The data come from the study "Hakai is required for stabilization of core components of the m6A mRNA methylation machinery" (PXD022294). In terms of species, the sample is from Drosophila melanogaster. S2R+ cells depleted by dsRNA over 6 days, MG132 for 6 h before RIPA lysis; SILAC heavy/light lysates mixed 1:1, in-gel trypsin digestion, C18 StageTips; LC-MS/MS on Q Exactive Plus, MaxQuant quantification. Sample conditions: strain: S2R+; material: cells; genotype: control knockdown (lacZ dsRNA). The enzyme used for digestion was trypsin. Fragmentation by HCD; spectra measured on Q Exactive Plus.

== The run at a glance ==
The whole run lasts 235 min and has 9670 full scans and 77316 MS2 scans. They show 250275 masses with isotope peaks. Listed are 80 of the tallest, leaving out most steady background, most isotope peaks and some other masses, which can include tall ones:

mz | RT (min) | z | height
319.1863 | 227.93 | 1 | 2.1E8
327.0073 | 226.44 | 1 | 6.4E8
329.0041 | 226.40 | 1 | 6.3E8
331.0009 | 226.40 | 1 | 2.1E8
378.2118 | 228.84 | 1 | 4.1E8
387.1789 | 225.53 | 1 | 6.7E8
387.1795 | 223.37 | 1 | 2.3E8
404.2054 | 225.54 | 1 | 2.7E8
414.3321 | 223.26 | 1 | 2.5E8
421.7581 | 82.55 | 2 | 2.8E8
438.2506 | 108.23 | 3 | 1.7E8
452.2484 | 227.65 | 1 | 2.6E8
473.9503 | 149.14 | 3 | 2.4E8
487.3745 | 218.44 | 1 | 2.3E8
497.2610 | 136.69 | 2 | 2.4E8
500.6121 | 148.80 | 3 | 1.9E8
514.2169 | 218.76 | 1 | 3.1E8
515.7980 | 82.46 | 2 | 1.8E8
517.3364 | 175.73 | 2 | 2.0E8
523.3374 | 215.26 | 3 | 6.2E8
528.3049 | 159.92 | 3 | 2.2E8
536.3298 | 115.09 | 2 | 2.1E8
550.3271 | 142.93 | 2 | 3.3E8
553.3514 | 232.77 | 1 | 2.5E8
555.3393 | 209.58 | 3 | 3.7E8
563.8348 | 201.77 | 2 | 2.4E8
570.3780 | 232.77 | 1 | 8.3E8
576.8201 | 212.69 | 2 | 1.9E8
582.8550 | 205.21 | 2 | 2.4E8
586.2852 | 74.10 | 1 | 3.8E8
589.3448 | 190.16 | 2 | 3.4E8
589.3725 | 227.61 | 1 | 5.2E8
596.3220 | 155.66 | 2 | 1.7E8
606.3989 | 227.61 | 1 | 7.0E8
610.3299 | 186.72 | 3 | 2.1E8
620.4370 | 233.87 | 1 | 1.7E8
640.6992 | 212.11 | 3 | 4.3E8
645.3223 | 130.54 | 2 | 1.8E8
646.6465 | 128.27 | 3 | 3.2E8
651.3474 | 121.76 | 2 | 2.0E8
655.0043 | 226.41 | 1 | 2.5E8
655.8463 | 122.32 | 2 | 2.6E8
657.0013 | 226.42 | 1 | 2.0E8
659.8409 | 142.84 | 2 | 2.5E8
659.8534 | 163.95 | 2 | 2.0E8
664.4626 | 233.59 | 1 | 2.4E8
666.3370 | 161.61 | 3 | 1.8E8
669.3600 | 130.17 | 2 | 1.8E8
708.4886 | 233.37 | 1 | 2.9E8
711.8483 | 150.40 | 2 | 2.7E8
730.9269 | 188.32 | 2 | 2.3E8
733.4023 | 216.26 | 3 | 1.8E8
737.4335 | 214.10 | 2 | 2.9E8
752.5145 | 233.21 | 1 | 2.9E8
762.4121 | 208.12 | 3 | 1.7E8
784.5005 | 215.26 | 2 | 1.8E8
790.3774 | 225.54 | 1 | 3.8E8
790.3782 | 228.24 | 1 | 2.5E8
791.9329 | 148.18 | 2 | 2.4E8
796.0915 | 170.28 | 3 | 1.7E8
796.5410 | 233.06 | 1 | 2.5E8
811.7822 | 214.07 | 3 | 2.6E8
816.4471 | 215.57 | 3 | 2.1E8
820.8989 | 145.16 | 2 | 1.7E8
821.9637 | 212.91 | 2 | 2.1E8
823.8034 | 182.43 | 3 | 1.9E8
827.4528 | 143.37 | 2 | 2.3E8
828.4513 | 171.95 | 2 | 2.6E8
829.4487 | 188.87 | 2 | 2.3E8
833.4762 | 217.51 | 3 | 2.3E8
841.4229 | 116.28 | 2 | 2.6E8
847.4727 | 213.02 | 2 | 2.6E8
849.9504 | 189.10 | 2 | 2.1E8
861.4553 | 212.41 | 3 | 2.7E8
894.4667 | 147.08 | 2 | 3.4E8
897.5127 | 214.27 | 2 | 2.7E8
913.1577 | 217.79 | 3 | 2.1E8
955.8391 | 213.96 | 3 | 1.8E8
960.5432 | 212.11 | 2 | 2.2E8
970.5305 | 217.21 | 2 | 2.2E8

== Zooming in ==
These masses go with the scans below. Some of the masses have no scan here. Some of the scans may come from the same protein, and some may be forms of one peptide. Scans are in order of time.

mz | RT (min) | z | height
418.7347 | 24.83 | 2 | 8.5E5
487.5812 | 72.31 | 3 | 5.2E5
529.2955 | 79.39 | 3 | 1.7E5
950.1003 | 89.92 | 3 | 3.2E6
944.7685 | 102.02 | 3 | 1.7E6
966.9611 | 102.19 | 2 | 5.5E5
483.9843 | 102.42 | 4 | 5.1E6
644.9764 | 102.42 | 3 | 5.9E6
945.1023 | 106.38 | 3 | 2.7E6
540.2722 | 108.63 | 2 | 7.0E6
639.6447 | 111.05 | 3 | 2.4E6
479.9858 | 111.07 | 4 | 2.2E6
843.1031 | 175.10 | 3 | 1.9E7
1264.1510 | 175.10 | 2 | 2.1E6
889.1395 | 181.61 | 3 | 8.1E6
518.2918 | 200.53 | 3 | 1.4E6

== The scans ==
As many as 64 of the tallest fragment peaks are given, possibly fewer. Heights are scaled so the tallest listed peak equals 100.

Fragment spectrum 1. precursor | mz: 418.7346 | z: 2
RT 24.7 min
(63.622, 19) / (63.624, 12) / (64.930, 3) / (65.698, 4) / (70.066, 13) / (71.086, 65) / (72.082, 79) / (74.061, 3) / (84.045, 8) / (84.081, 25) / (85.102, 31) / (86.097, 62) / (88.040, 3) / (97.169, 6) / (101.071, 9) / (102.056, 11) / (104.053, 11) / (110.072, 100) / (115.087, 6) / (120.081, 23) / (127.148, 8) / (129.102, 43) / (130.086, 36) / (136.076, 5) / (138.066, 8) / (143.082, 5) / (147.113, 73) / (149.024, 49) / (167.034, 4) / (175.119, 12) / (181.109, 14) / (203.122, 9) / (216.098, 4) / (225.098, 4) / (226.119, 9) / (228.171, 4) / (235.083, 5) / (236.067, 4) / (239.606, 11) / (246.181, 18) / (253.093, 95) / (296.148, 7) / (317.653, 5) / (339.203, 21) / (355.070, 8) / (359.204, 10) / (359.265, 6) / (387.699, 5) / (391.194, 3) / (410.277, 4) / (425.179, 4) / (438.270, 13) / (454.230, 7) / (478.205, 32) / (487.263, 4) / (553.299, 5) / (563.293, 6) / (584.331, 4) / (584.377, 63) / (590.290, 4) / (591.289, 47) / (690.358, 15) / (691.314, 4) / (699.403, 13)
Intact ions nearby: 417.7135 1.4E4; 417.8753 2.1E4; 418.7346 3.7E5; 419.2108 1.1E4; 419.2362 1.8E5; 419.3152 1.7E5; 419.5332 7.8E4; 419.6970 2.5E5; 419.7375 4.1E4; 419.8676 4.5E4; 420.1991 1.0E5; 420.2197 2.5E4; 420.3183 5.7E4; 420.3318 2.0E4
Explained peaks: 147.113 [y(1) +K] | 246.181 [y(2) +V] | 359.265 [y(3) +L] | 584.377 [y(5) +PQ] | 699.403 [y(6) +D] | 253.093 [b(2) +HD] | 478.205 [b(4) +PQ] | 239.606 [b(4)++] | 591.289 [b(5) +L] | 296.148 [b(5)++] | 690.358 [b(6) +V] | 129.102 [y(1)-H2O] | 130.086 [y(1)-NH3] | 228.171 [y(2)-H2O] | 235.083 [b(2)-H2O] | 225.098 [a(2)] | 563.293 [a(5)] | 226.119 [internal PQ] | 339.203 [internal PQL] | 438.270 [internal PQLV] | 454.230 [internal DPQL] | 70.066 [immonium P] | 72.082 [immonium V] | 84.045 [immonium Q-NH3] | 84.081 [immonium K-NH3] | 86.097 [immonium L/I] | 88.040 [immonium D] | 101.071 [immonium Q] | 110.072 [immonium H]
Peptide call: HDPQLVK [99%]
Source protein: Protein mini spindles (msps, Q9VEZ3)

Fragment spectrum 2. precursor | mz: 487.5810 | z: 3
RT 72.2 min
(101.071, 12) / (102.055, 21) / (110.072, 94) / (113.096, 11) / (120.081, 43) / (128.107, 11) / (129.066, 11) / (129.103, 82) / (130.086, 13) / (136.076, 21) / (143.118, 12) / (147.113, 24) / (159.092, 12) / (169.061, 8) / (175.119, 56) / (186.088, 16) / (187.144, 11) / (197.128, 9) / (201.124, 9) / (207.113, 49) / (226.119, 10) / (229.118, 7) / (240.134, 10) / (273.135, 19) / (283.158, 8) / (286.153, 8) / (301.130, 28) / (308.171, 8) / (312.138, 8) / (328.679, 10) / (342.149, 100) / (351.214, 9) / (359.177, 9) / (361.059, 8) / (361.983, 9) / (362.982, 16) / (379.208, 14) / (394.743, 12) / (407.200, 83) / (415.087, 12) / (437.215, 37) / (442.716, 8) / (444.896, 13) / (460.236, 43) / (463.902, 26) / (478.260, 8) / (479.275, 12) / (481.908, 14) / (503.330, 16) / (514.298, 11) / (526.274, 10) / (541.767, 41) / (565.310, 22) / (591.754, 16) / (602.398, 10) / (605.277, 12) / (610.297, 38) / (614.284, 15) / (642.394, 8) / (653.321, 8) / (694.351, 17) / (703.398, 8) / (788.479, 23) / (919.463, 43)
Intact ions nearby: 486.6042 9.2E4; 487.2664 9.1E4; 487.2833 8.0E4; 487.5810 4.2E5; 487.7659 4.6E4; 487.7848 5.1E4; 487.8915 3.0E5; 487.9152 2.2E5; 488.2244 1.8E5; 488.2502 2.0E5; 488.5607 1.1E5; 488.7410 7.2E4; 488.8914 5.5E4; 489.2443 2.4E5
Explained peaks: 175.119 [y(1) +R] | 437.215 [y(3) +FD] | 565.310 [y(4) +K] | 283.158 [y(4)++] | 694.351 [y(5) +E] | 919.463 [y(7) +PQ] | 460.236 [y(7)++] | 541.767 [y(8)++ +Y] | 610.297 [y(9)++ +H] | 407.200 [y(9)+++] | 444.896 [y(10)+++ +I] | 463.902 [y(11)+++ +G] | 129.066 [b(2) +AG] | 379.208 [b(4) +IH] | 101.071 [a(2)] | 351.214 [a(4)] | 481.908 [precursor-NH3+++] | 308.171 [internal GIH] | 102.055 [immonium E] | 110.072 [immonium H] | 120.081 [immonium F] | 136.076 [immonium Y]
Peptide call: AGIHYPQEKFDR [99%]
Source protein: Protein mini spindles (msps, Q9VEZ3)

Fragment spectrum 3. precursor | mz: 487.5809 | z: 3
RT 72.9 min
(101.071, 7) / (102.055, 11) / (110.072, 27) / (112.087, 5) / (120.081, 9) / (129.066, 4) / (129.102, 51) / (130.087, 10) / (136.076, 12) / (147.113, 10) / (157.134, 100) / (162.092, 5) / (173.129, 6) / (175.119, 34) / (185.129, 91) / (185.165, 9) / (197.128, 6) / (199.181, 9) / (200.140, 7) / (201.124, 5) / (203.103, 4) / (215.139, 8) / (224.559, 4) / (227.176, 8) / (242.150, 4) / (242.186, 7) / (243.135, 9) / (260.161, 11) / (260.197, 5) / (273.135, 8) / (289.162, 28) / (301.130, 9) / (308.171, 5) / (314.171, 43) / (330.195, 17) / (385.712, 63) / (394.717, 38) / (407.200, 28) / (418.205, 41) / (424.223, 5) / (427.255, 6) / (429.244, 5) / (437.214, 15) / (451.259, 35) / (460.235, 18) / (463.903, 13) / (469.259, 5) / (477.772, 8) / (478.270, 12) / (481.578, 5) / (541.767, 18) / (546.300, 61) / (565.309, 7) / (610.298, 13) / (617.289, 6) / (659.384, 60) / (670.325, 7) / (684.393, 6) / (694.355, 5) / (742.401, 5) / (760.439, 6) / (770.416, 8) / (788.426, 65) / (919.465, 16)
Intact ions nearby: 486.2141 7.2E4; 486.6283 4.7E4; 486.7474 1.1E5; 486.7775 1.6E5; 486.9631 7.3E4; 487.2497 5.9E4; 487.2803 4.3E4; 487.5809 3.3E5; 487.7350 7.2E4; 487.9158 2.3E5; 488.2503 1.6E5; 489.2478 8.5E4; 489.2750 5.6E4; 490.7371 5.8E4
The same precursor as scan 2. Shared peaks include that scan's y(4), y(5), y(7), y(7)++, y(8)++, y(9)++, y(9)+++ and y(11)+++.
Explained peaks: 175.119 [y(1) +R] | 437.214 [y(3) +FD] | 565.309 [y(4) +K] | 694.355 [y(5) +E] | 919.465 [y(7) +PQ] | 460.235 [y(7)++] | 541.767 [y(8)++ +Y] | 610.298 [y(9)++ +H] | 407.200 [y(9)+++] | 463.903 [y(11)+++ +GI] | 129.066 [b(2) +AG] | 242.150 [b(3) +I] | 101.071 [a(2)] | 481.578 [precursor-H2O+++] | 102.055 [immonium E] | 110.072 [immonium H] | 112.087 [immonium R-NH3] | 120.081 [immonium F] | 136.076 [immonium Y]
Peptide call: AGIHYPQEKFDR [99%]
Source protein: Protein mini spindles (msps, Q9VEZ3)

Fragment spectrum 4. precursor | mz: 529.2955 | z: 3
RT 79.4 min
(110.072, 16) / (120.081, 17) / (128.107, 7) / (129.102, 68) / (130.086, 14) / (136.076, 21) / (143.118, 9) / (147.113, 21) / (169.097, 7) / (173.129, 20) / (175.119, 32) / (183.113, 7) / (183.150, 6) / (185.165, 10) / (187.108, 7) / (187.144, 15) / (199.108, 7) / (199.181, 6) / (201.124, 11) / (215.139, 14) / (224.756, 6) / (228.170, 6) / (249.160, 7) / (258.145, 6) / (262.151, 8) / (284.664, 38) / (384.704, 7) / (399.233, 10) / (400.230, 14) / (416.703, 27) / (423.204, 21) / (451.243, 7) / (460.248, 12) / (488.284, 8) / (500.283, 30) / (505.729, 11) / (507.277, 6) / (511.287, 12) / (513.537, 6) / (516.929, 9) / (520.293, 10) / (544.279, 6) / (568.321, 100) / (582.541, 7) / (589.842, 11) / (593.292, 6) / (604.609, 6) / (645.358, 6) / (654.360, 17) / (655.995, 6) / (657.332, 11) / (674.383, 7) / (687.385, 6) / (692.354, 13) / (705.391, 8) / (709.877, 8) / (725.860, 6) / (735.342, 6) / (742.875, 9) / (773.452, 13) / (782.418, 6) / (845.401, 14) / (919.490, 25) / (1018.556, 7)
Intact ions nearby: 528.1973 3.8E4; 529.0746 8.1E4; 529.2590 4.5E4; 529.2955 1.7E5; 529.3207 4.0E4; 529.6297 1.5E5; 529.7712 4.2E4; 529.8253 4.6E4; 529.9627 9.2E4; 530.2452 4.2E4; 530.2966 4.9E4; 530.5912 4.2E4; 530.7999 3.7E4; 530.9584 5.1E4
Explained peaks: 175.119 [y(1) +R] | 400.230 [y(3) +PQ] | 568.321 [y(5) +PA] | 284.664 [y(5)++] | 782.418 [y(7) +DV] | 705.391 [b(7)] | 919.490 [b(9) +VD] | 460.248 [b(9)++] | 1018.556 [b(10) +V] | 687.385 [b(7)-H2O] | 451.243 [b(9)-H2O++] | 593.292 [internal PPPSVD]
Peptide call: KPTPPPSVDVPAPQR [90%]
Source protein: Protein mini spindles (msps, Q9VEZ3)

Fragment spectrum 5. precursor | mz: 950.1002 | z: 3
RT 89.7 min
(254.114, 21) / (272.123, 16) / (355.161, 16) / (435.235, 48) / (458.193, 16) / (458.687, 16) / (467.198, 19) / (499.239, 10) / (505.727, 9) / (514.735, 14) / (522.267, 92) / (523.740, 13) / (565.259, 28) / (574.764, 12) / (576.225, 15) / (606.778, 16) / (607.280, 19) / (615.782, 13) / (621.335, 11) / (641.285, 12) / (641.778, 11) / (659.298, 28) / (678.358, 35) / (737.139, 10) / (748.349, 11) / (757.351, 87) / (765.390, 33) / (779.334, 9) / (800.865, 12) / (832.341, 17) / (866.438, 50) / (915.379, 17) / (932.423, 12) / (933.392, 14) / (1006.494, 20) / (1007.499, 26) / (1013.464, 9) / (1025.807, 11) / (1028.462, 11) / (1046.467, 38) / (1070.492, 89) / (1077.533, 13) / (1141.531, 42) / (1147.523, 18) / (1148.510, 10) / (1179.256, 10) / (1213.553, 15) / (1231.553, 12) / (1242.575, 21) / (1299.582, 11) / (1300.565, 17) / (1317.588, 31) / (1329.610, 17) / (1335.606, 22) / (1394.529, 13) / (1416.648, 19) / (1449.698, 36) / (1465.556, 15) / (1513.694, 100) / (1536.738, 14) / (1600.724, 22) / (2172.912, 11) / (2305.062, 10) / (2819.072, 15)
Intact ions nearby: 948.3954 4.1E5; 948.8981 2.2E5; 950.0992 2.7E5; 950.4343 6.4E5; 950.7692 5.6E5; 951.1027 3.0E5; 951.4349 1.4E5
Explained peaks: 435.235 [y(3) +PYR] | 522.267 [y(4) +S] | 621.335 [y(5) +V] | 678.358 [y(6) +G] | 765.390 [y(7) +S] | 866.438 [y(8) +T] | 1013.464 [y(9) +M(ox)] | 1070.492 [y(10) +G] | 1141.531 [y(11) +A] | 1242.575 [y(12) +T] | 1329.610 [y(13) +S] | 1416.648 [y(14) +S] | 1513.694 [y(15) +P] | 757.351 [y(15)++] | 1600.724 [y(16) +S] | 800.865 [y(16)++] | 576.225 [b(4)] | 832.341 [b(6) +QQ] | 933.392 [b(7) +T] | 467.198 [b(7)++] | 1046.467 [b(8) +L] | 523.740 [b(8)++] | 1147.523 [b(9) +T] | 1335.606 [b(11) +TS] | 1006.494 [y(10)-CH4SO] | 1077.533 [y(11)-CH4SO] | 1449.698 [y(15)-CH4SO] | 1536.738 [y(16)-CH4SO] | 915.379 [b(7)-H2O] | 458.193 [b(7)-H2O++] | 458.687 [b(7)-NH3++] | 1028.462 [b(8)-H2O] | 514.735 [b(8)-H2O++] | 565.259 [b(9)-H2O++] | 615.782 [b(10)-H2O++] | 1317.588 [b(11)-H2O] | 659.298 [b(11)-H2O++] | 254.114 [internal SPS-H2O] | 272.123 [internal SPS]
Peptide call: QHYM(ox)QQTLTTSPSSTAGM(ox)TSGVSPYR [98%]
Source protein: Protein mini spindles (msps, Q9VEZ3)

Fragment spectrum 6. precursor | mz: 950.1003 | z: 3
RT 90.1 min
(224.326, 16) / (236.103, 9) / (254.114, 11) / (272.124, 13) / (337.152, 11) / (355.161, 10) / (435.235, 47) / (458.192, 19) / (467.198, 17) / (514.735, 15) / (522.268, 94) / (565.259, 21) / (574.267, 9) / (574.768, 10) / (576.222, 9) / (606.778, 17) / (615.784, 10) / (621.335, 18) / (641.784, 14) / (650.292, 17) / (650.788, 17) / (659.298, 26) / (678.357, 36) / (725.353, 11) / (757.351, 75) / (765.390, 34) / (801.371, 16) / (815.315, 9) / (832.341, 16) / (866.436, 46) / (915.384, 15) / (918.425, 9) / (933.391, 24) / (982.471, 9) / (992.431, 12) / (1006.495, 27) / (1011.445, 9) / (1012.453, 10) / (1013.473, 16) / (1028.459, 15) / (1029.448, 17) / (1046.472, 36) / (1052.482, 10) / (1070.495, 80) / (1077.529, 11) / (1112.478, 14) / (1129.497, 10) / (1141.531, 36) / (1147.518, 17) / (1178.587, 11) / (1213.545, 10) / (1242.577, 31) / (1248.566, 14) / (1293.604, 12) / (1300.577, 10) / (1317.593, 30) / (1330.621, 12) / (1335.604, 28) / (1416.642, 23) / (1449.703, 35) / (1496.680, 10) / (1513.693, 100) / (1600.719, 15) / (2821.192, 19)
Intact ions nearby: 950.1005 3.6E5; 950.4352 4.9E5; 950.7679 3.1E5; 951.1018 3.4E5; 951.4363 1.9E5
The same precursor as scan 5 and at about the same time. The peaks in common include scan 5's y(9), y(10), y(11), y(12), y(14), y(15), y(15)++ and y(16).
Explained peaks: 435.235 [y(3) +PYR] | 522.268 [y(4) +S] | 621.335 [y(5) +V] | 678.357 [y(6) +G] | 765.390 [y(7) +S] | 866.436 [y(8) +T] | 1013.473 [y(9) +M(ox)] | 1070.495 [y(10) +G] | 1141.531 [y(11) +A] | 1242.577 [y(12) +T] | 1416.642 [y(14) +SS] | 1513.693 [y(15) +P] | 757.351 [y(15)++] | 1600.719 [y(16) +S] | 576.222 [b(4)] | 832.341 [b(6) +QQ] | 933.391 [b(7) +T] | 467.198 [b(7)++] | 1046.472 [b(8) +L] | 1147.518 [b(9) +T] | 574.267 [b(9)++] | 1248.566 [b(10) +T] | 1335.604 [b(11) +S] | 1006.495 [y(10)-CH4SO] | 1052.482 [y(10)-H2O] | 1077.529 [y(11)-CH4SO] | 1178.587 [y(12)-CH4SO] | 1449.703 [y(15)-CH4SO] | 1496.680 [y(15)-NH3] | 725.353 [y(15)-CH4SO++] | 815.315 [b(6)-NH3] | 915.384 [b(7)-H2O] | 458.192 [b(7)-H2O++] | 982.471 [b(8)-CH4SO] | 1028.459 [b(8)-H2O] | 1029.448 [b(8)-NH3] | 514.735 [b(8)-H2O++] | 565.259 [b(9)-H2O++] | 615.784 [b(10)-H2O++] | 1317.593 [b(11)-H2O] | 659.298 [b(11)-H2O++] | 254.114 [internal SPS-H2O] | 272.124 [internal SPS] | 574.768 [b(9)++ M+1]
Peptide call: QHYM(ox)QQTLTTSPSSTAGM(ox)TSGVSPYR [95%]
Source protein: Protein mini spindles (msps, Q9VEZ3)

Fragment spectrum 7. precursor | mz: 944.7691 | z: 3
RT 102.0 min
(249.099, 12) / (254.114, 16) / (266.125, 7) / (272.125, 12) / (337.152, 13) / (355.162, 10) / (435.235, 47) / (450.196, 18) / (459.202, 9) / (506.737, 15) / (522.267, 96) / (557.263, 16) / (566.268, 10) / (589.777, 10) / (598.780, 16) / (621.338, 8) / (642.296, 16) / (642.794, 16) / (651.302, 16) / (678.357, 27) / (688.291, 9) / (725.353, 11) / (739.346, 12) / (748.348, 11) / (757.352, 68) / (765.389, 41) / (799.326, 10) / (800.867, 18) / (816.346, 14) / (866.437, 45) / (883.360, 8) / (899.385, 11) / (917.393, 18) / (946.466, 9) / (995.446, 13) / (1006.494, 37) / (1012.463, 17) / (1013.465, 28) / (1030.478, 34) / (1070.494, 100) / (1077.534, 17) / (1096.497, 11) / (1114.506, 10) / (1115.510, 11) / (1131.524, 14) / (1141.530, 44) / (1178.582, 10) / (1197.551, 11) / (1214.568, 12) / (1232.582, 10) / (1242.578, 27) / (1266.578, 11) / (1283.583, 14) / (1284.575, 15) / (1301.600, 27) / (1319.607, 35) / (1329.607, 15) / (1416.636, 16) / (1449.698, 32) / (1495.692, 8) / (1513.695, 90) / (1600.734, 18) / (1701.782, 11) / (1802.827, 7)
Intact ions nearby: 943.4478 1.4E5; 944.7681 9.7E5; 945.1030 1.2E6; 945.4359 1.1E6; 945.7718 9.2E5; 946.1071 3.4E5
Compared with scan 5, this peptide measures about 15.99 Da lighter. Shared peaks include that scan's y(10), y(11), y(12), y(13), y(15), y(15)++, y(16) and y(16)++. Moved by the same mass, divided by the ion's charge: scan 5's b(6) to 816.346, b(7) to 917.393, b(7)++ to 459.202, b(8) to 1030.478, b(9) to 1131.524.
Explained peaks: 435.235 [y(3) +PYR] | 522.267 [y(4) +S] | 621.338 [y(5) +V] | 678.357 [y(6) +G] | 765.389 [y(7) +S] | 866.437 [y(8) +T] | 1013.465 [y(9) +M(ox)] | 1070.494 [y(10) +G] | 1141.530 [y(11) +A] | 1242.578 [y(12) +T] | 1329.607 [y(13) +S] | 1513.695 [y(15) +PS] | 757.352 [y(15)++] | 1600.734 [y(16) +S] | 800.867 [y(16)++] | 1701.782 [y(17) +T] | 1802.827 [y(18) +T] | 266.125 [b(2) +QH] | 688.291 [b(5) +YMQ] | 816.346 [b(6) +Q] | 917.393 [b(7) +T] | 459.202 [b(7)++] | 1030.478 [b(8) +L] | 1131.524 [b(9) +T] | 566.268 [b(9)++] | 1232.582 [b(10) +T] | 1319.607 [b(11) +S] | 1006.494 [y(10)-CH4SO] | 1077.534 [y(11)-CH4SO] | 1178.582 [y(12)-CH4SO] | 1449.698 [y(15)-CH4SO] | 1495.692 [y(15)-H2O] | 725.353 [y(15)-CH4SO++] | 249.099 [b(2)-NH3] | 799.326 [b(6)-NH3] | 899.385 [b(7)-H2O] | 450.196 [b(7)-H2O++] | 1012.463 [b(8)-H2O] | 506.737 [b(8)-H2O++] | 1114.506 [b(9)-NH3] | 557.263 [b(9)-H2O++] | 1214.568 [b(10)-H2O] | 1301.600 [b(11)-H2O] | 651.302 [b(11)-H2O++] | 254.114 [internal SPS-H2O] | 272.125 [internal SPS] | 1115.510 [b(9)-NH3 M+1]
Peptide call: QHYMQQTLTTSPSSTAGM(ox)TSGVSPYR [90%]; or HQYMQQTLTTSPSSTAGM(ox)TSGVSPYR [5%]
The peaks leave doubt about the order of one residue pair.
Source protein: Protein mini spindles (msps, Q9VEZ3)

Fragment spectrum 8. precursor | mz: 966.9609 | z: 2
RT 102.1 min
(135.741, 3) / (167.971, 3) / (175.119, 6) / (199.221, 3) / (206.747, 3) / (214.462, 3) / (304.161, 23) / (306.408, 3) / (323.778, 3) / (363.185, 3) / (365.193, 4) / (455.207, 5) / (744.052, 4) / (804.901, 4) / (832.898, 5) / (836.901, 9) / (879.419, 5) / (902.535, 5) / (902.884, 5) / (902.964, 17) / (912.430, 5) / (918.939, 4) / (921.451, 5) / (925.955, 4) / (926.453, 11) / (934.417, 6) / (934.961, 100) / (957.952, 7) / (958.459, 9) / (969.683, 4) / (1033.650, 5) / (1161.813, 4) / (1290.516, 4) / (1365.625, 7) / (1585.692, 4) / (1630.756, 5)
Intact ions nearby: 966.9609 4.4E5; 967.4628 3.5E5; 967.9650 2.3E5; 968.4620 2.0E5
Explained peaks: 175.119 [y(1) +R] | 304.161 [y(2) +E] | 879.419 [y(7)] | 1365.625 [y(11)] | 836.901 [y(14)++ +GHL] | 455.207 [b(4)] | 804.901 [y(14)-CH4SO++] | 934.961 [precursor-CH4SO++] | 957.952 [precursor-H2O++] | 365.193 [internal HLN] | 958.459 [precursor-H2O++ M+1]
Peptide call: M(ox)IGHLNEKDLSM(ox)LDER [90%]
Source protein: Protein mini spindles (msps, Q9VEZ3)

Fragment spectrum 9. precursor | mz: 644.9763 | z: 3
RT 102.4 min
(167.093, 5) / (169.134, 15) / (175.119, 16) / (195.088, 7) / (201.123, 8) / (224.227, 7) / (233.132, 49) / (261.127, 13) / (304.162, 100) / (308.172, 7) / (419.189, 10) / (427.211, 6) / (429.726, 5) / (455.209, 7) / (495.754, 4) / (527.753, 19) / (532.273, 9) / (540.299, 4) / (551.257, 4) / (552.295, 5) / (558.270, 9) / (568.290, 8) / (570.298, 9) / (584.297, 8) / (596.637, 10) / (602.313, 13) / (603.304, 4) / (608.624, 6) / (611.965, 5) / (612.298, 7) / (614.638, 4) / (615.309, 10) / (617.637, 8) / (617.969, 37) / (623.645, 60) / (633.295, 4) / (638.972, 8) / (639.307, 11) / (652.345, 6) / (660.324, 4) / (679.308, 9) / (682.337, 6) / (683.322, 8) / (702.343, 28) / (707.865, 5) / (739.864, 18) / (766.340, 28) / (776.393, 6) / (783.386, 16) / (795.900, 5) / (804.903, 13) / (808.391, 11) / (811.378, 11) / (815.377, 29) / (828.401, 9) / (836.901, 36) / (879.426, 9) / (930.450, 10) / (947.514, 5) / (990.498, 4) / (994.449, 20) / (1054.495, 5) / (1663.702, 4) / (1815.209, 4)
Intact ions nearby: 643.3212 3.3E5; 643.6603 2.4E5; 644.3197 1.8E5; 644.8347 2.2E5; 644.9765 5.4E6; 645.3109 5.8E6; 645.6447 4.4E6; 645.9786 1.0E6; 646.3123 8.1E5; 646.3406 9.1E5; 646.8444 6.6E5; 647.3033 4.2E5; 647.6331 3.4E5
Same neutral mass as scan 8, in a different charge state and at about the same time. Recurring here: that scan's b(4), y(1), y(2), y(7) and y(14)++.
Explained peaks: 175.119 [y(1) +R] | 304.162 [y(2) +E] | 419.189 [y(3) +D] | 532.273 [y(4) +L] | 679.308 [y(5) +M(ox)] | 766.340 [y(6) +S] | 879.426 [y(7) +L] | 994.449 [y(8) +D] | 683.322 [y(11)++ +NEK] | 739.864 [y(12)++ +L] | 808.391 [y(13)++ +H] | 836.901 [y(14)++ +G] | 558.270 [y(14)+++] | 261.127 [b(2) +M(ox)I] | 455.209 [b(4) +GH] | 568.290 [b(5) +L] | 682.337 [b(6) +N] | 811.378 [b(7) +E] | 1054.495 [b(9) +KD] | 527.753 [b(9)++] | 584.297 [b(10)++ +L] | 815.377 [b(14)++] | 615.309 [y(5)-CH4SO] | 702.343 [y(6)-CH4SO] | 930.450 [y(8)-CH4SO] | 707.865 [y(12)-CH4SO++] | 776.393 [y(13)-CH4SO++] | 804.903 [y(14)-CH4SO++] | 990.498 [b(9)-CH4SO] | 233.132 [a(2)] | 427.211 [a(4)] | 540.299 [a(5)] | 783.386 [a(7)] | 623.645 [precursor-CH4SO+++] | 638.972 [precursor-H2O+++] | 639.307 [precursor-NH3+++] | 167.093 [internal GH-CO] | 195.088 [internal GH] | 201.123 [internal LS] | 308.172 [internal IGH]
Peptide call: M(ox)IGHLNEKDLSM(ox)LDER [99%]
Source protein: Protein mini spindles (msps, Q9VEZ3)

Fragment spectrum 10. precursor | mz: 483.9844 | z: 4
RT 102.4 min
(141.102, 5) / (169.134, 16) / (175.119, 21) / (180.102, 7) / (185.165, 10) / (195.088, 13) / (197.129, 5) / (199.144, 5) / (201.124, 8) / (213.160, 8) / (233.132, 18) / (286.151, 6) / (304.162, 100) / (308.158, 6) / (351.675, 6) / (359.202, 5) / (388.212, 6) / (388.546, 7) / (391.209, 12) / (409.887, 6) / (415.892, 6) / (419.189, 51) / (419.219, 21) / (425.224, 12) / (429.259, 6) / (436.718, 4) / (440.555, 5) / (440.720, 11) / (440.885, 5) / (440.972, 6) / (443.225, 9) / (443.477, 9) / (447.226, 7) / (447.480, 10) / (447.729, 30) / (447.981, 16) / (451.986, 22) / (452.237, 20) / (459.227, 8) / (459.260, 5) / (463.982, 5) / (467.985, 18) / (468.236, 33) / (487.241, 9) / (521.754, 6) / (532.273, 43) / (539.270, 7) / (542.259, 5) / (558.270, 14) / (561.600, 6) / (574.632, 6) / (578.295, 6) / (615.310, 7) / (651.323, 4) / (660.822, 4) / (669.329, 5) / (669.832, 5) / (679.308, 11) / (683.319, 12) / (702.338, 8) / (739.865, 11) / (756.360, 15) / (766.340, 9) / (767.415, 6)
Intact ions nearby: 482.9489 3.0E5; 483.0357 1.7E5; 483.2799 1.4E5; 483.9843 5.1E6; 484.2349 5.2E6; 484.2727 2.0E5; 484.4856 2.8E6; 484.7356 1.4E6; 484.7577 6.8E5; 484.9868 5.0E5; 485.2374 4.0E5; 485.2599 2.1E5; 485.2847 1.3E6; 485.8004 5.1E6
Same neutral mass as scan 9, in a different charge state and at about the same time. The peaks in common include scan 9's y(2), y(3), y(4), y(5), y(6), y(11)++, y(12)++ and y(14)+++.
Explained peaks: 175.119 [y(1) +R] | 304.162 [y(2) +E] | 419.189 [y(3) +D] | 532.273 [y(4) +L] | 679.308 [y(5) +M(ox)] | 766.340 [y(6) +S] | 683.319 [y(11)++] | 739.865 [y(12)++ +L] | 558.270 [y(14)+++ +GH] | 447.226 [y(15)++++ +I] | 286.151 [y(2)-H2O] | 615.310 [y(5)-CH4SO] | 702.338 [y(6)-CH4SO] | 651.323 [y(11)-CH4SO++] | 197.129 [b(2)-CH4SO] | 391.209 [b(4)-CH4SO] | 233.132 [a(2)] | 467.985 [precursor-CH4SO++++] | 447.480 [y(15)++++ M+1] | 468.236 [precursor-CH4SO++++ M+1]
Peptide call: M(ox)IGHLNEKDLSM(ox)LDER [99%]
Source protein: Protein mini spindles (msps, Q9VEZ3)

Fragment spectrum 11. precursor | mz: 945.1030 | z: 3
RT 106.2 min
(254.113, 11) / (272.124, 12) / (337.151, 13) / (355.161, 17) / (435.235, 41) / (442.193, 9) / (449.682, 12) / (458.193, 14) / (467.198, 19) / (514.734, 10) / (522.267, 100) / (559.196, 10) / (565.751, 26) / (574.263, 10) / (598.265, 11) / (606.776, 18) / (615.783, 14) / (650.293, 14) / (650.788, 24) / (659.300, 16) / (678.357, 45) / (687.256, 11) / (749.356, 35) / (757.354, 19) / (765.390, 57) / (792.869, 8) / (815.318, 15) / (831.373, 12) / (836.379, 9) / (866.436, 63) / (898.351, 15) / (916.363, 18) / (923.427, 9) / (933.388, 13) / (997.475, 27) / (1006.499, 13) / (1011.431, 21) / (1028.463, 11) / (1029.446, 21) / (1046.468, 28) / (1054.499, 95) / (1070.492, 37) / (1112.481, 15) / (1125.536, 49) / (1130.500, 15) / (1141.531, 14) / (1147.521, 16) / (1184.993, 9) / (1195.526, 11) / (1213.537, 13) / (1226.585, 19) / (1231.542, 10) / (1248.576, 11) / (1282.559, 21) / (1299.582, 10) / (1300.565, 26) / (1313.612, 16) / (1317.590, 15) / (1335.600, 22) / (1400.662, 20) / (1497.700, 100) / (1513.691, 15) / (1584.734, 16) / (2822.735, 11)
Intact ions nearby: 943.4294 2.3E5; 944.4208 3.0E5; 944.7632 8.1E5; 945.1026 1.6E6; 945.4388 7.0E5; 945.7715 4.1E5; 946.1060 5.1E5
Explained peaks: 435.235 [y(3) +PYR] | 522.267 [y(4) +S] | 678.357 [y(6) +GV] | 765.390 [y(7) +S] | 866.436 [y(8) +T] | 997.475 [y(9) +M] | 1054.499 [y(10) +G] | 1125.536 [y(11) +A] | 1226.585 [y(12) +T] | 1313.612 [y(13) +S] | 1497.700 [y(15) +PS] | 749.356 [y(15)++] | 1584.734 [y(16) +S] | 792.869 [y(16)++] | 933.388 [b(7)] | 467.198 [b(7)++] | 1046.468 [b(8) +L] | 1147.521 [b(9) +T] | 574.263 [b(9)++] | 1248.576 [b(10) +T] | 1335.600 [b(11) +S] | 559.196 [b(4)-NH3] | 687.256 [b(5)-NH3] | 815.318 [b(6)-NH3] | 916.363 [b(7)-NH3] | 458.193 [b(7)-H2O++] | 1028.463 [b(8)-H2O] | 1029.446 [b(8)-NH3] | 514.734 [b(8)-H2O++] | 1130.500 [b(9)-NH3] | 565.751 [b(9)-NH3++] | 1231.542 [b(10)-NH3] | 615.783 [b(10)-H2O++] | 1317.590 [b(11)-H2O] | 659.300 [b(11)-H2O++] | 254.113 [internal SPS-H2O] | 272.124 [internal SPS]
Peptide call: QHYM(ox)QQTLTTSPSSTAGMTSGVSPYR with an M+1 precursor [95%]
Source protein: Protein mini spindles (msps, Q9VEZ3)

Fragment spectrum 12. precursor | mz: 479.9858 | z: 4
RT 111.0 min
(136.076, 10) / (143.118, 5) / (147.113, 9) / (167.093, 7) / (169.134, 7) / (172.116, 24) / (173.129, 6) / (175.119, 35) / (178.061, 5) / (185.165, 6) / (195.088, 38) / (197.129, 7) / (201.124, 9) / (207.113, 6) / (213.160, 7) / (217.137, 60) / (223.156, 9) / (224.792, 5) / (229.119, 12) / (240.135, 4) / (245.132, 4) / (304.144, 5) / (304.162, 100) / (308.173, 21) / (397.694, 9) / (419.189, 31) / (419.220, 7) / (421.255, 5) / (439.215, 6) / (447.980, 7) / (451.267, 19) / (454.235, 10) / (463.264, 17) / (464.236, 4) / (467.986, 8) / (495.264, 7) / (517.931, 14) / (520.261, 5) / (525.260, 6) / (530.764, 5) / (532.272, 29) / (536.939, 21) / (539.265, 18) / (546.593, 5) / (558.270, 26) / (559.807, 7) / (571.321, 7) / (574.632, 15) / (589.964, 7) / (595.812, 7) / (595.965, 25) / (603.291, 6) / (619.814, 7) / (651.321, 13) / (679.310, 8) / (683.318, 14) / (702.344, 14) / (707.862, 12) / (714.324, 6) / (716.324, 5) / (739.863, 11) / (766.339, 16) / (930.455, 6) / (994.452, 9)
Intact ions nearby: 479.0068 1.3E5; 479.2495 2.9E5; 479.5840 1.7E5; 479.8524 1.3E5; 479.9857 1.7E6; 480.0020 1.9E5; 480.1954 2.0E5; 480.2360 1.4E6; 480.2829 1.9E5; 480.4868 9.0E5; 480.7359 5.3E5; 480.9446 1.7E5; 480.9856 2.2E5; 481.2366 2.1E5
Relative to scan 9, the neutral mass is about 15.99 Da lighter. Shared peaks include that scan's y(3), y(4), y(5), y(6), y(8), y(11)++, y(12)++ and y(14)+++. Shifted by that mass: scan 9's b(2) to 245.132, b(4) to 439.215.
Explained peaks: 175.119 [y(1) +R] | 304.162 [y(2) +E] | 419.189 [y(3) +D] | 532.272 [y(4) +L] | 679.310 [y(5) +M(ox)] | 766.339 [y(6) +S] | 994.452 [y(8) +DL] | 683.318 [y(11)++ +NEK] | 739.863 [y(12)++ +L] | 539.265 [y(13)+++ +H] | 558.270 [y(14)+++ +G] | 595.965 [y(15)+++ +I] | 245.132 [b(2) +MI] | 439.215 [b(4) +GH] | 619.814 [b(11)++] | 702.344 [y(6)-CH4SO] | 930.455 [y(8)-CH4SO] | 651.321 [y(11)-CH4SO++] | 707.862 [y(12)-CH4SO++] | 217.137 [a(2)] | 167.093 [internal GH-CO] | 173.129 [internal LS-CO] | 195.088 [internal GH] | 201.124 [internal LS] | 229.119 [internal DL] | 308.173 [internal IGH] | 421.255 [internal IGHL]
Peptide call: MIGHLNEKDLSM(ox)LDER [99%]
Source protein: Protein mini spindles (msps, Q9VEZ3)

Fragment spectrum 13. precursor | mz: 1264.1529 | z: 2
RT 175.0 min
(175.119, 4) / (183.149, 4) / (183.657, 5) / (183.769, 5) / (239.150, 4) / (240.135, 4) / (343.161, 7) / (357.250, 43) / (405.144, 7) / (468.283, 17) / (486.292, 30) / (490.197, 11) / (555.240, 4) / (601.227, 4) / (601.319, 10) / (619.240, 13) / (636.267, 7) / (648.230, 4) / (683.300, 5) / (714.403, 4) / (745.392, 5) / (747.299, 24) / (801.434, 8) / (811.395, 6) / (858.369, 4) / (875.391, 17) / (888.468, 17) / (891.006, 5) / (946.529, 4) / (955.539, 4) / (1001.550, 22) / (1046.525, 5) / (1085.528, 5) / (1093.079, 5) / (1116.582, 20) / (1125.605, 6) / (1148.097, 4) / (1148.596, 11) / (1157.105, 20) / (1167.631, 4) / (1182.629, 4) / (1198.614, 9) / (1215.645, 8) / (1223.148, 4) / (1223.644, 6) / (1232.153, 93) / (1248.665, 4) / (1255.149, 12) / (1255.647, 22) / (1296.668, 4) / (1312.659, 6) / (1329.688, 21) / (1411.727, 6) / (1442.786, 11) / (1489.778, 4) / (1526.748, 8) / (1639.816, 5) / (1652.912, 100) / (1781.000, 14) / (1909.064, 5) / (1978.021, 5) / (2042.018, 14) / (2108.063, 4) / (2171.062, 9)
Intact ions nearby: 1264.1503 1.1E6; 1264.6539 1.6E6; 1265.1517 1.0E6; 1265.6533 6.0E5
Explained peaks: 357.250 [y(3) +PIK] | 486.292 [y(4) +E] | 601.319 [y(5) +D] | 714.403 [y(6) +L] | 801.434 [y(7) +S] | 888.468 [y(8) +S] | 1001.550 [y(9) +I] | 1116.582 [y(10) +D] | 1215.645 [y(11) +V] | 1329.688 [y(12) +N] | 1442.786 [y(13) +L] | 1652.912 [y(15) +PL] | 1781.000 [y(16) +K] | 891.006 [y(16)++] | 1909.064 [y(17) +Q] | 1093.079 [y(19)++ +M(ox)E] | 1157.105 [y(20)++ +Q] | 343.161 [b(3) +VDQ] | 490.197 [b(4) +M(ox)] | 619.240 [b(5) +E] | 747.299 [b(6) +Q] | 875.391 [b(7) +K] | 1085.528 [b(9) +PL] | 1198.614 [b(10) +L] | 1312.659 [b(11) +N] | 1411.727 [b(12) +V] | 1526.748 [b(13) +D] | 2042.018 [b(18)] | 2171.062 [b(19) +E] | 468.283 [y(4)-H2O] | 946.529 [y(17)-NH3++] | 1148.097 [y(20)-H2O++] | 1148.596 [y(20)-NH3++] | 555.240 [b(5)-CH4SO] | 601.227 [b(5)-H2O] | 683.300 [b(6)-CH4SO] | 811.395 [b(7)-CH4SO] | 858.369 [b(7)-NH3] | 1248.665 [b(11)-CH4SO] | 1978.021 [b(18)-CH4SO] | 1232.153 [precursor-CH4SO++] | 1255.149 [precursor-H2O++] | 1255.647 [precursor-NH3++] | 405.144 [internal QM(ox)E]
Peptide call: VDQM(ox)EQKPLLNVDISSLDEPIK [99%]
Source protein: Protein mini spindles (msps, Q9VEZ3)

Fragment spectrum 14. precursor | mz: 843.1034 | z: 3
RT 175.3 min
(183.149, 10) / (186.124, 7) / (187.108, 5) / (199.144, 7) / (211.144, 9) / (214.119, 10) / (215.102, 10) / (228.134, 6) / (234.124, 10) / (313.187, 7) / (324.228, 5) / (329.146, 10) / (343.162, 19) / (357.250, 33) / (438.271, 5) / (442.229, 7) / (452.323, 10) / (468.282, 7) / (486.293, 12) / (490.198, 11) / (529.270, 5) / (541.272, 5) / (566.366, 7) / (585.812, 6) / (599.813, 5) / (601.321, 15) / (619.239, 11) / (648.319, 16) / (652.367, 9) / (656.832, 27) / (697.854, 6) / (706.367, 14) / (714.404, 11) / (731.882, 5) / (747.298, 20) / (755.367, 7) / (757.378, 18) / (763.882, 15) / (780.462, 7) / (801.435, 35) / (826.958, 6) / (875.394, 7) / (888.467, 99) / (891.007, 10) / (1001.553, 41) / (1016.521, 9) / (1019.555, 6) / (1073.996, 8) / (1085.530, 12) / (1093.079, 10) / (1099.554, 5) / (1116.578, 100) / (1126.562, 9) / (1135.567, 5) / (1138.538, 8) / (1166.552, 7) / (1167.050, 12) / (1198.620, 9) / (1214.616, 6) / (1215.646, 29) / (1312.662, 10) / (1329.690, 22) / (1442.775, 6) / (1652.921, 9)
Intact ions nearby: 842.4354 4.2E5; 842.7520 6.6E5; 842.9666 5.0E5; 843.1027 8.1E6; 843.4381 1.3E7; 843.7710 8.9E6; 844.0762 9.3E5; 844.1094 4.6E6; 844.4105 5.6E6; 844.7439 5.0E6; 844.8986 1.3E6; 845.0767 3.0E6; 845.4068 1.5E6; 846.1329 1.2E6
Same neutral mass as scan 13, at another charge and at about the same time. Recurring here: that scan's y(9), y(10), y(11), y(12), y(13), y(15), y(16)++ and y(19)++.
Explained peaks: 357.250 [y(3) +PIK] | 486.293 [y(4) +E] | 601.321 [y(5) +D] | 714.404 [y(6) +L] | 801.435 [y(7) +S] | 888.467 [y(8) +S] | 1001.553 [y(9) +I] | 1116.578 [y(10) +D] | 1215.646 [y(11) +V] | 1329.690 [y(12) +N] | 1442.775 [y(13) +L] | 1652.921 [y(15) +PL] | 826.958 [y(15)++] | 891.007 [y(16)++ +K] | 1019.555 [y(18)++ +EQ] | 1093.079 [y(19)++ +M(ox)] | 1214.616 [y(21)++ +DQ] | 215.102 [b(2) +VD] | 343.162 [b(3) +Q] | 490.198 [b(4) +M(ox)] | 619.239 [b(5) +E] | 747.298 [b(6) +Q] | 875.394 [b(7) +K] | 1085.530 [b(9) +PL] | 1198.620 [b(10) +L] | 599.813 [b(10)++] | 1312.662 [b(11) +N] | 656.832 [b(11)++] | 706.367 [b(12)++ +V] | 763.882 [b(13)++ +D] | 468.282 [y(4)-H2O] | 1099.554 [y(10)-NH3] | 648.319 [b(11)-NH3++] | 697.854 [b(12)-NH3++] | 755.367 [b(13)-NH3++] | 187.108 [a(2)] | 183.149 [internal PL-CO] | 186.124 [internal NV-CO] | 211.144 [internal PL] | 214.119 [internal NV] | 228.134 [internal LN] | 324.228 [internal PLL] | 329.146 [internal NVD] | 438.271 [internal PLLN] | 442.229 [internal LNVD] | 452.323 [internal KPLL] | 652.367 [internal PLLNVD]
Peptide call: VDQM(ox)EQKPLLNVDISSLDEPIK [99%]
Source protein: Protein mini spindles (msps, Q9VEZ3)

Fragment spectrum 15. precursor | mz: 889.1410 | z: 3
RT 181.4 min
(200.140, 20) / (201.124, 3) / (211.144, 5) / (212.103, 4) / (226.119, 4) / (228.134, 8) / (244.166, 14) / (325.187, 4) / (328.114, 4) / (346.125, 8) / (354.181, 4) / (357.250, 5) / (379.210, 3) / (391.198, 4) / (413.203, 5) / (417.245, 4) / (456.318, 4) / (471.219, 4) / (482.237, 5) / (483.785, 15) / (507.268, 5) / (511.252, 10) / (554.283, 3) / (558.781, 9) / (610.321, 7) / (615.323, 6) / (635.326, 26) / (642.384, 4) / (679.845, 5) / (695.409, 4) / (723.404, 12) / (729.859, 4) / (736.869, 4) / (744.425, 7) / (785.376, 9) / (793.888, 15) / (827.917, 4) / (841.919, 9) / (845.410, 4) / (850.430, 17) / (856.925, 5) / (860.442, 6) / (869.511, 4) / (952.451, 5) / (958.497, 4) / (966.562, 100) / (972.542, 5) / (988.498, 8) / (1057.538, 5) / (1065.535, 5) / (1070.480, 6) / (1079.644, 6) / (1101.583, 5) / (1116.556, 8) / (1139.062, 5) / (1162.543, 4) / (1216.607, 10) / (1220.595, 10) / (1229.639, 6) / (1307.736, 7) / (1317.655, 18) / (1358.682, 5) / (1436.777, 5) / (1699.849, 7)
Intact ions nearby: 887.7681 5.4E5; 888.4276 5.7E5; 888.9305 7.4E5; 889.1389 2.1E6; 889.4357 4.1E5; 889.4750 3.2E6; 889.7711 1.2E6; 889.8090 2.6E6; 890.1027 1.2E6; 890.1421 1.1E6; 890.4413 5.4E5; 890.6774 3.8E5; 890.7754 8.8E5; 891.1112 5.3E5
Explained peaks: 244.166 [y(2) +PK] | 357.250 [y(3) +L] | 456.318 [y(4) +V] | 642.384 [y(6) +AD] | 869.511 [y(8) +NL] | 966.562 [y(9) +P] | 483.785 [y(9)++] | 1079.644 [y(10) +I] | 1307.736 [y(12) +NN] | 1436.777 [y(13) +E] | 379.210 [b(3) +LQH] | 507.268 [b(4) +Q] | 635.326 [b(5) +Q] | 860.442 [b(7) +PQ] | 988.498 [b(8) +Q] | 1116.556 [b(9) +Q] | 558.781 [b(9)++] | 1229.639 [b(10) +L] | 615.323 [b(10)++] | 1358.682 [b(11) +E] | 679.845 [b(11)++] | 736.869 [b(12)++ +N] | 793.888 [b(13)++ +N] | 1699.849 [b(14) +I] | 850.430 [b(14)++] | 785.376 [b(13)-NH3++] | 841.919 [b(14)-NH3++] | 200.140 [internal NI-CO] | 211.144 [internal IP] | 212.103 [internal PN] | 226.119 [internal QP] | 228.134 [internal NI] | 325.187 [internal NIP] | 471.219 [internal LENN] | 482.237 [internal QQPQ] | 511.252 [internal PNLAD] | 610.321 [internal PNLADV]
Peptide call: LQHQQPQQQLENNIPNLADVLPK [99%]
Source protein: Protein mini spindles (msps, Q9VEZ3)

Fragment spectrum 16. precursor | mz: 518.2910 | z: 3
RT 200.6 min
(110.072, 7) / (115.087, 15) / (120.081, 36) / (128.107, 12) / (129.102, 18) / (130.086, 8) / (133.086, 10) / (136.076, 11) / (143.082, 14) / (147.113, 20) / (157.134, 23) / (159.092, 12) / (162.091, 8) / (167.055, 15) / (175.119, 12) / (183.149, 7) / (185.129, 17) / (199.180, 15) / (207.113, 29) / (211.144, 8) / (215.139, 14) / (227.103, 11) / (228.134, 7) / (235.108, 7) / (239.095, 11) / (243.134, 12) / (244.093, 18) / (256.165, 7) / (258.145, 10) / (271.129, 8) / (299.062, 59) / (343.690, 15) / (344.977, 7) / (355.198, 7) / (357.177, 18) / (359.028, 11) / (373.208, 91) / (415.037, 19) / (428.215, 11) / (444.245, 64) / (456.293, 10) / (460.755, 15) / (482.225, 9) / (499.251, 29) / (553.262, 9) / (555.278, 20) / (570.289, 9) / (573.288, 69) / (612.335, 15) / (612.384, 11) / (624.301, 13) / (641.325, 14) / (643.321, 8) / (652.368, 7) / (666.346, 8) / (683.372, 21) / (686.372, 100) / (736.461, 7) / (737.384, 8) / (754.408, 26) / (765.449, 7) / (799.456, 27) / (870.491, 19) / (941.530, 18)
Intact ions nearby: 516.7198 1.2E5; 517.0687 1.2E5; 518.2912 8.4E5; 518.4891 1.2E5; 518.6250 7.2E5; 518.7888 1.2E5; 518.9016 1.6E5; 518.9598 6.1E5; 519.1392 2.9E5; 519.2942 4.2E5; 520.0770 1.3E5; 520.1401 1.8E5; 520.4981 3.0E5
Explained peaks: 147.113 [y(1) +K] | 373.208 [y(3) +PE] | 444.245 [y(4) +A] | 573.288 [y(5) +E] | 686.372 [y(6) +I] | 343.690 [y(6)++] | 799.456 [y(7) +I] | 870.491 [y(8) +A] | 941.530 [y(9) +A] | 143.082 [b(2) +AA] | 256.165 [b(3) +I] | 499.251 [b(5) +NE] | 612.335 [b(6) +L] | 683.372 [b(7) +A] | 754.408 [b(8) +A] | 129.102 [y(1)-H2O] | 130.086 [y(1)-NH3] | 258.145 [y(2)-H2O] | 355.198 [y(3)-H2O] | 555.278 [y(5)-H2O] | 482.225 [b(5)-NH3] | 666.346 [b(7)-NH3] | 737.384 [b(8)-NH3] | 115.087 [a(2)] | 157.134 [internal AI-CO] | 185.129 [internal AI] | 215.139 [internal EL-CO] | 227.103 [internal PE] | 228.134 [internal IN] | 243.134 [internal EL] | 244.093 [internal NE] | 357.177 [internal INE] | 428.215 [internal AINE]
Peptide call: AAINELAAIIEAPEK [99%]
Source protein: Protein mini spindles (msps, Q9VEZ3)

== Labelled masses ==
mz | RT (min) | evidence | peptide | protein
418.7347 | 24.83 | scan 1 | HDPQLVK | msps
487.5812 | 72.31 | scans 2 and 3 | AGIHYPQEKFDR | msps
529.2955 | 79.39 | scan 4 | KPTPPPSVDVPAPQR | msps
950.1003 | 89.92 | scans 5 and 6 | QHYM(ox)QQTLTTSPSSTAGM(ox)TSGVSPYR | msps
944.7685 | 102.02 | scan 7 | QHYMQQTLTTSPSSTAGM(ox)TSGVSPYR | msps
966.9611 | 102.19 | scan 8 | M(ox)IGHLNEKDLSM(ox)LDER | msps
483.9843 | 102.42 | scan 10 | M(ox)IGHLNEKDLSM(ox)LDER | msps
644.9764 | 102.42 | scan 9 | M(ox)IGHLNEKDLSM(ox)LDER | msps
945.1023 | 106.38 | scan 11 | QHYM(ox)QQTLTTSPSSTAGMTSGVSPYR with an M+1 precursor | msps
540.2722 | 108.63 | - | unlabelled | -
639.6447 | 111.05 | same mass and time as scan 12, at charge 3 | MIGHLNEKDLSM(ox)LDER | msps
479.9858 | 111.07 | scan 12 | MIGHLNEKDLSM(ox)LDER | msps
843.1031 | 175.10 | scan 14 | VDQM(ox)EQKPLLNVDISSLDEPIK | msps
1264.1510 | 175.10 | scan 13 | VDQM(ox)EQKPLLNVDISSLDEPIK | msps
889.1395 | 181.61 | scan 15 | LQHQQPQQQLENNIPNLADVLPK | msps
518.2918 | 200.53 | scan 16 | AAINELAAIIEAPEK | msps

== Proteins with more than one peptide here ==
- Scans 1, 2, 3, 4, 5, 6, 7, 8, 9, 10, 11, 12, 13, 14, 15 and 16: 8 peptides of Protein mini spindles (msps, Q9VEZ3). These scans cover residues 1388-1403, 1412-1426, 1501-1522, 1528-1539, 1544-1569, 1574-1603 and 1618-1632 of its 2042 residues.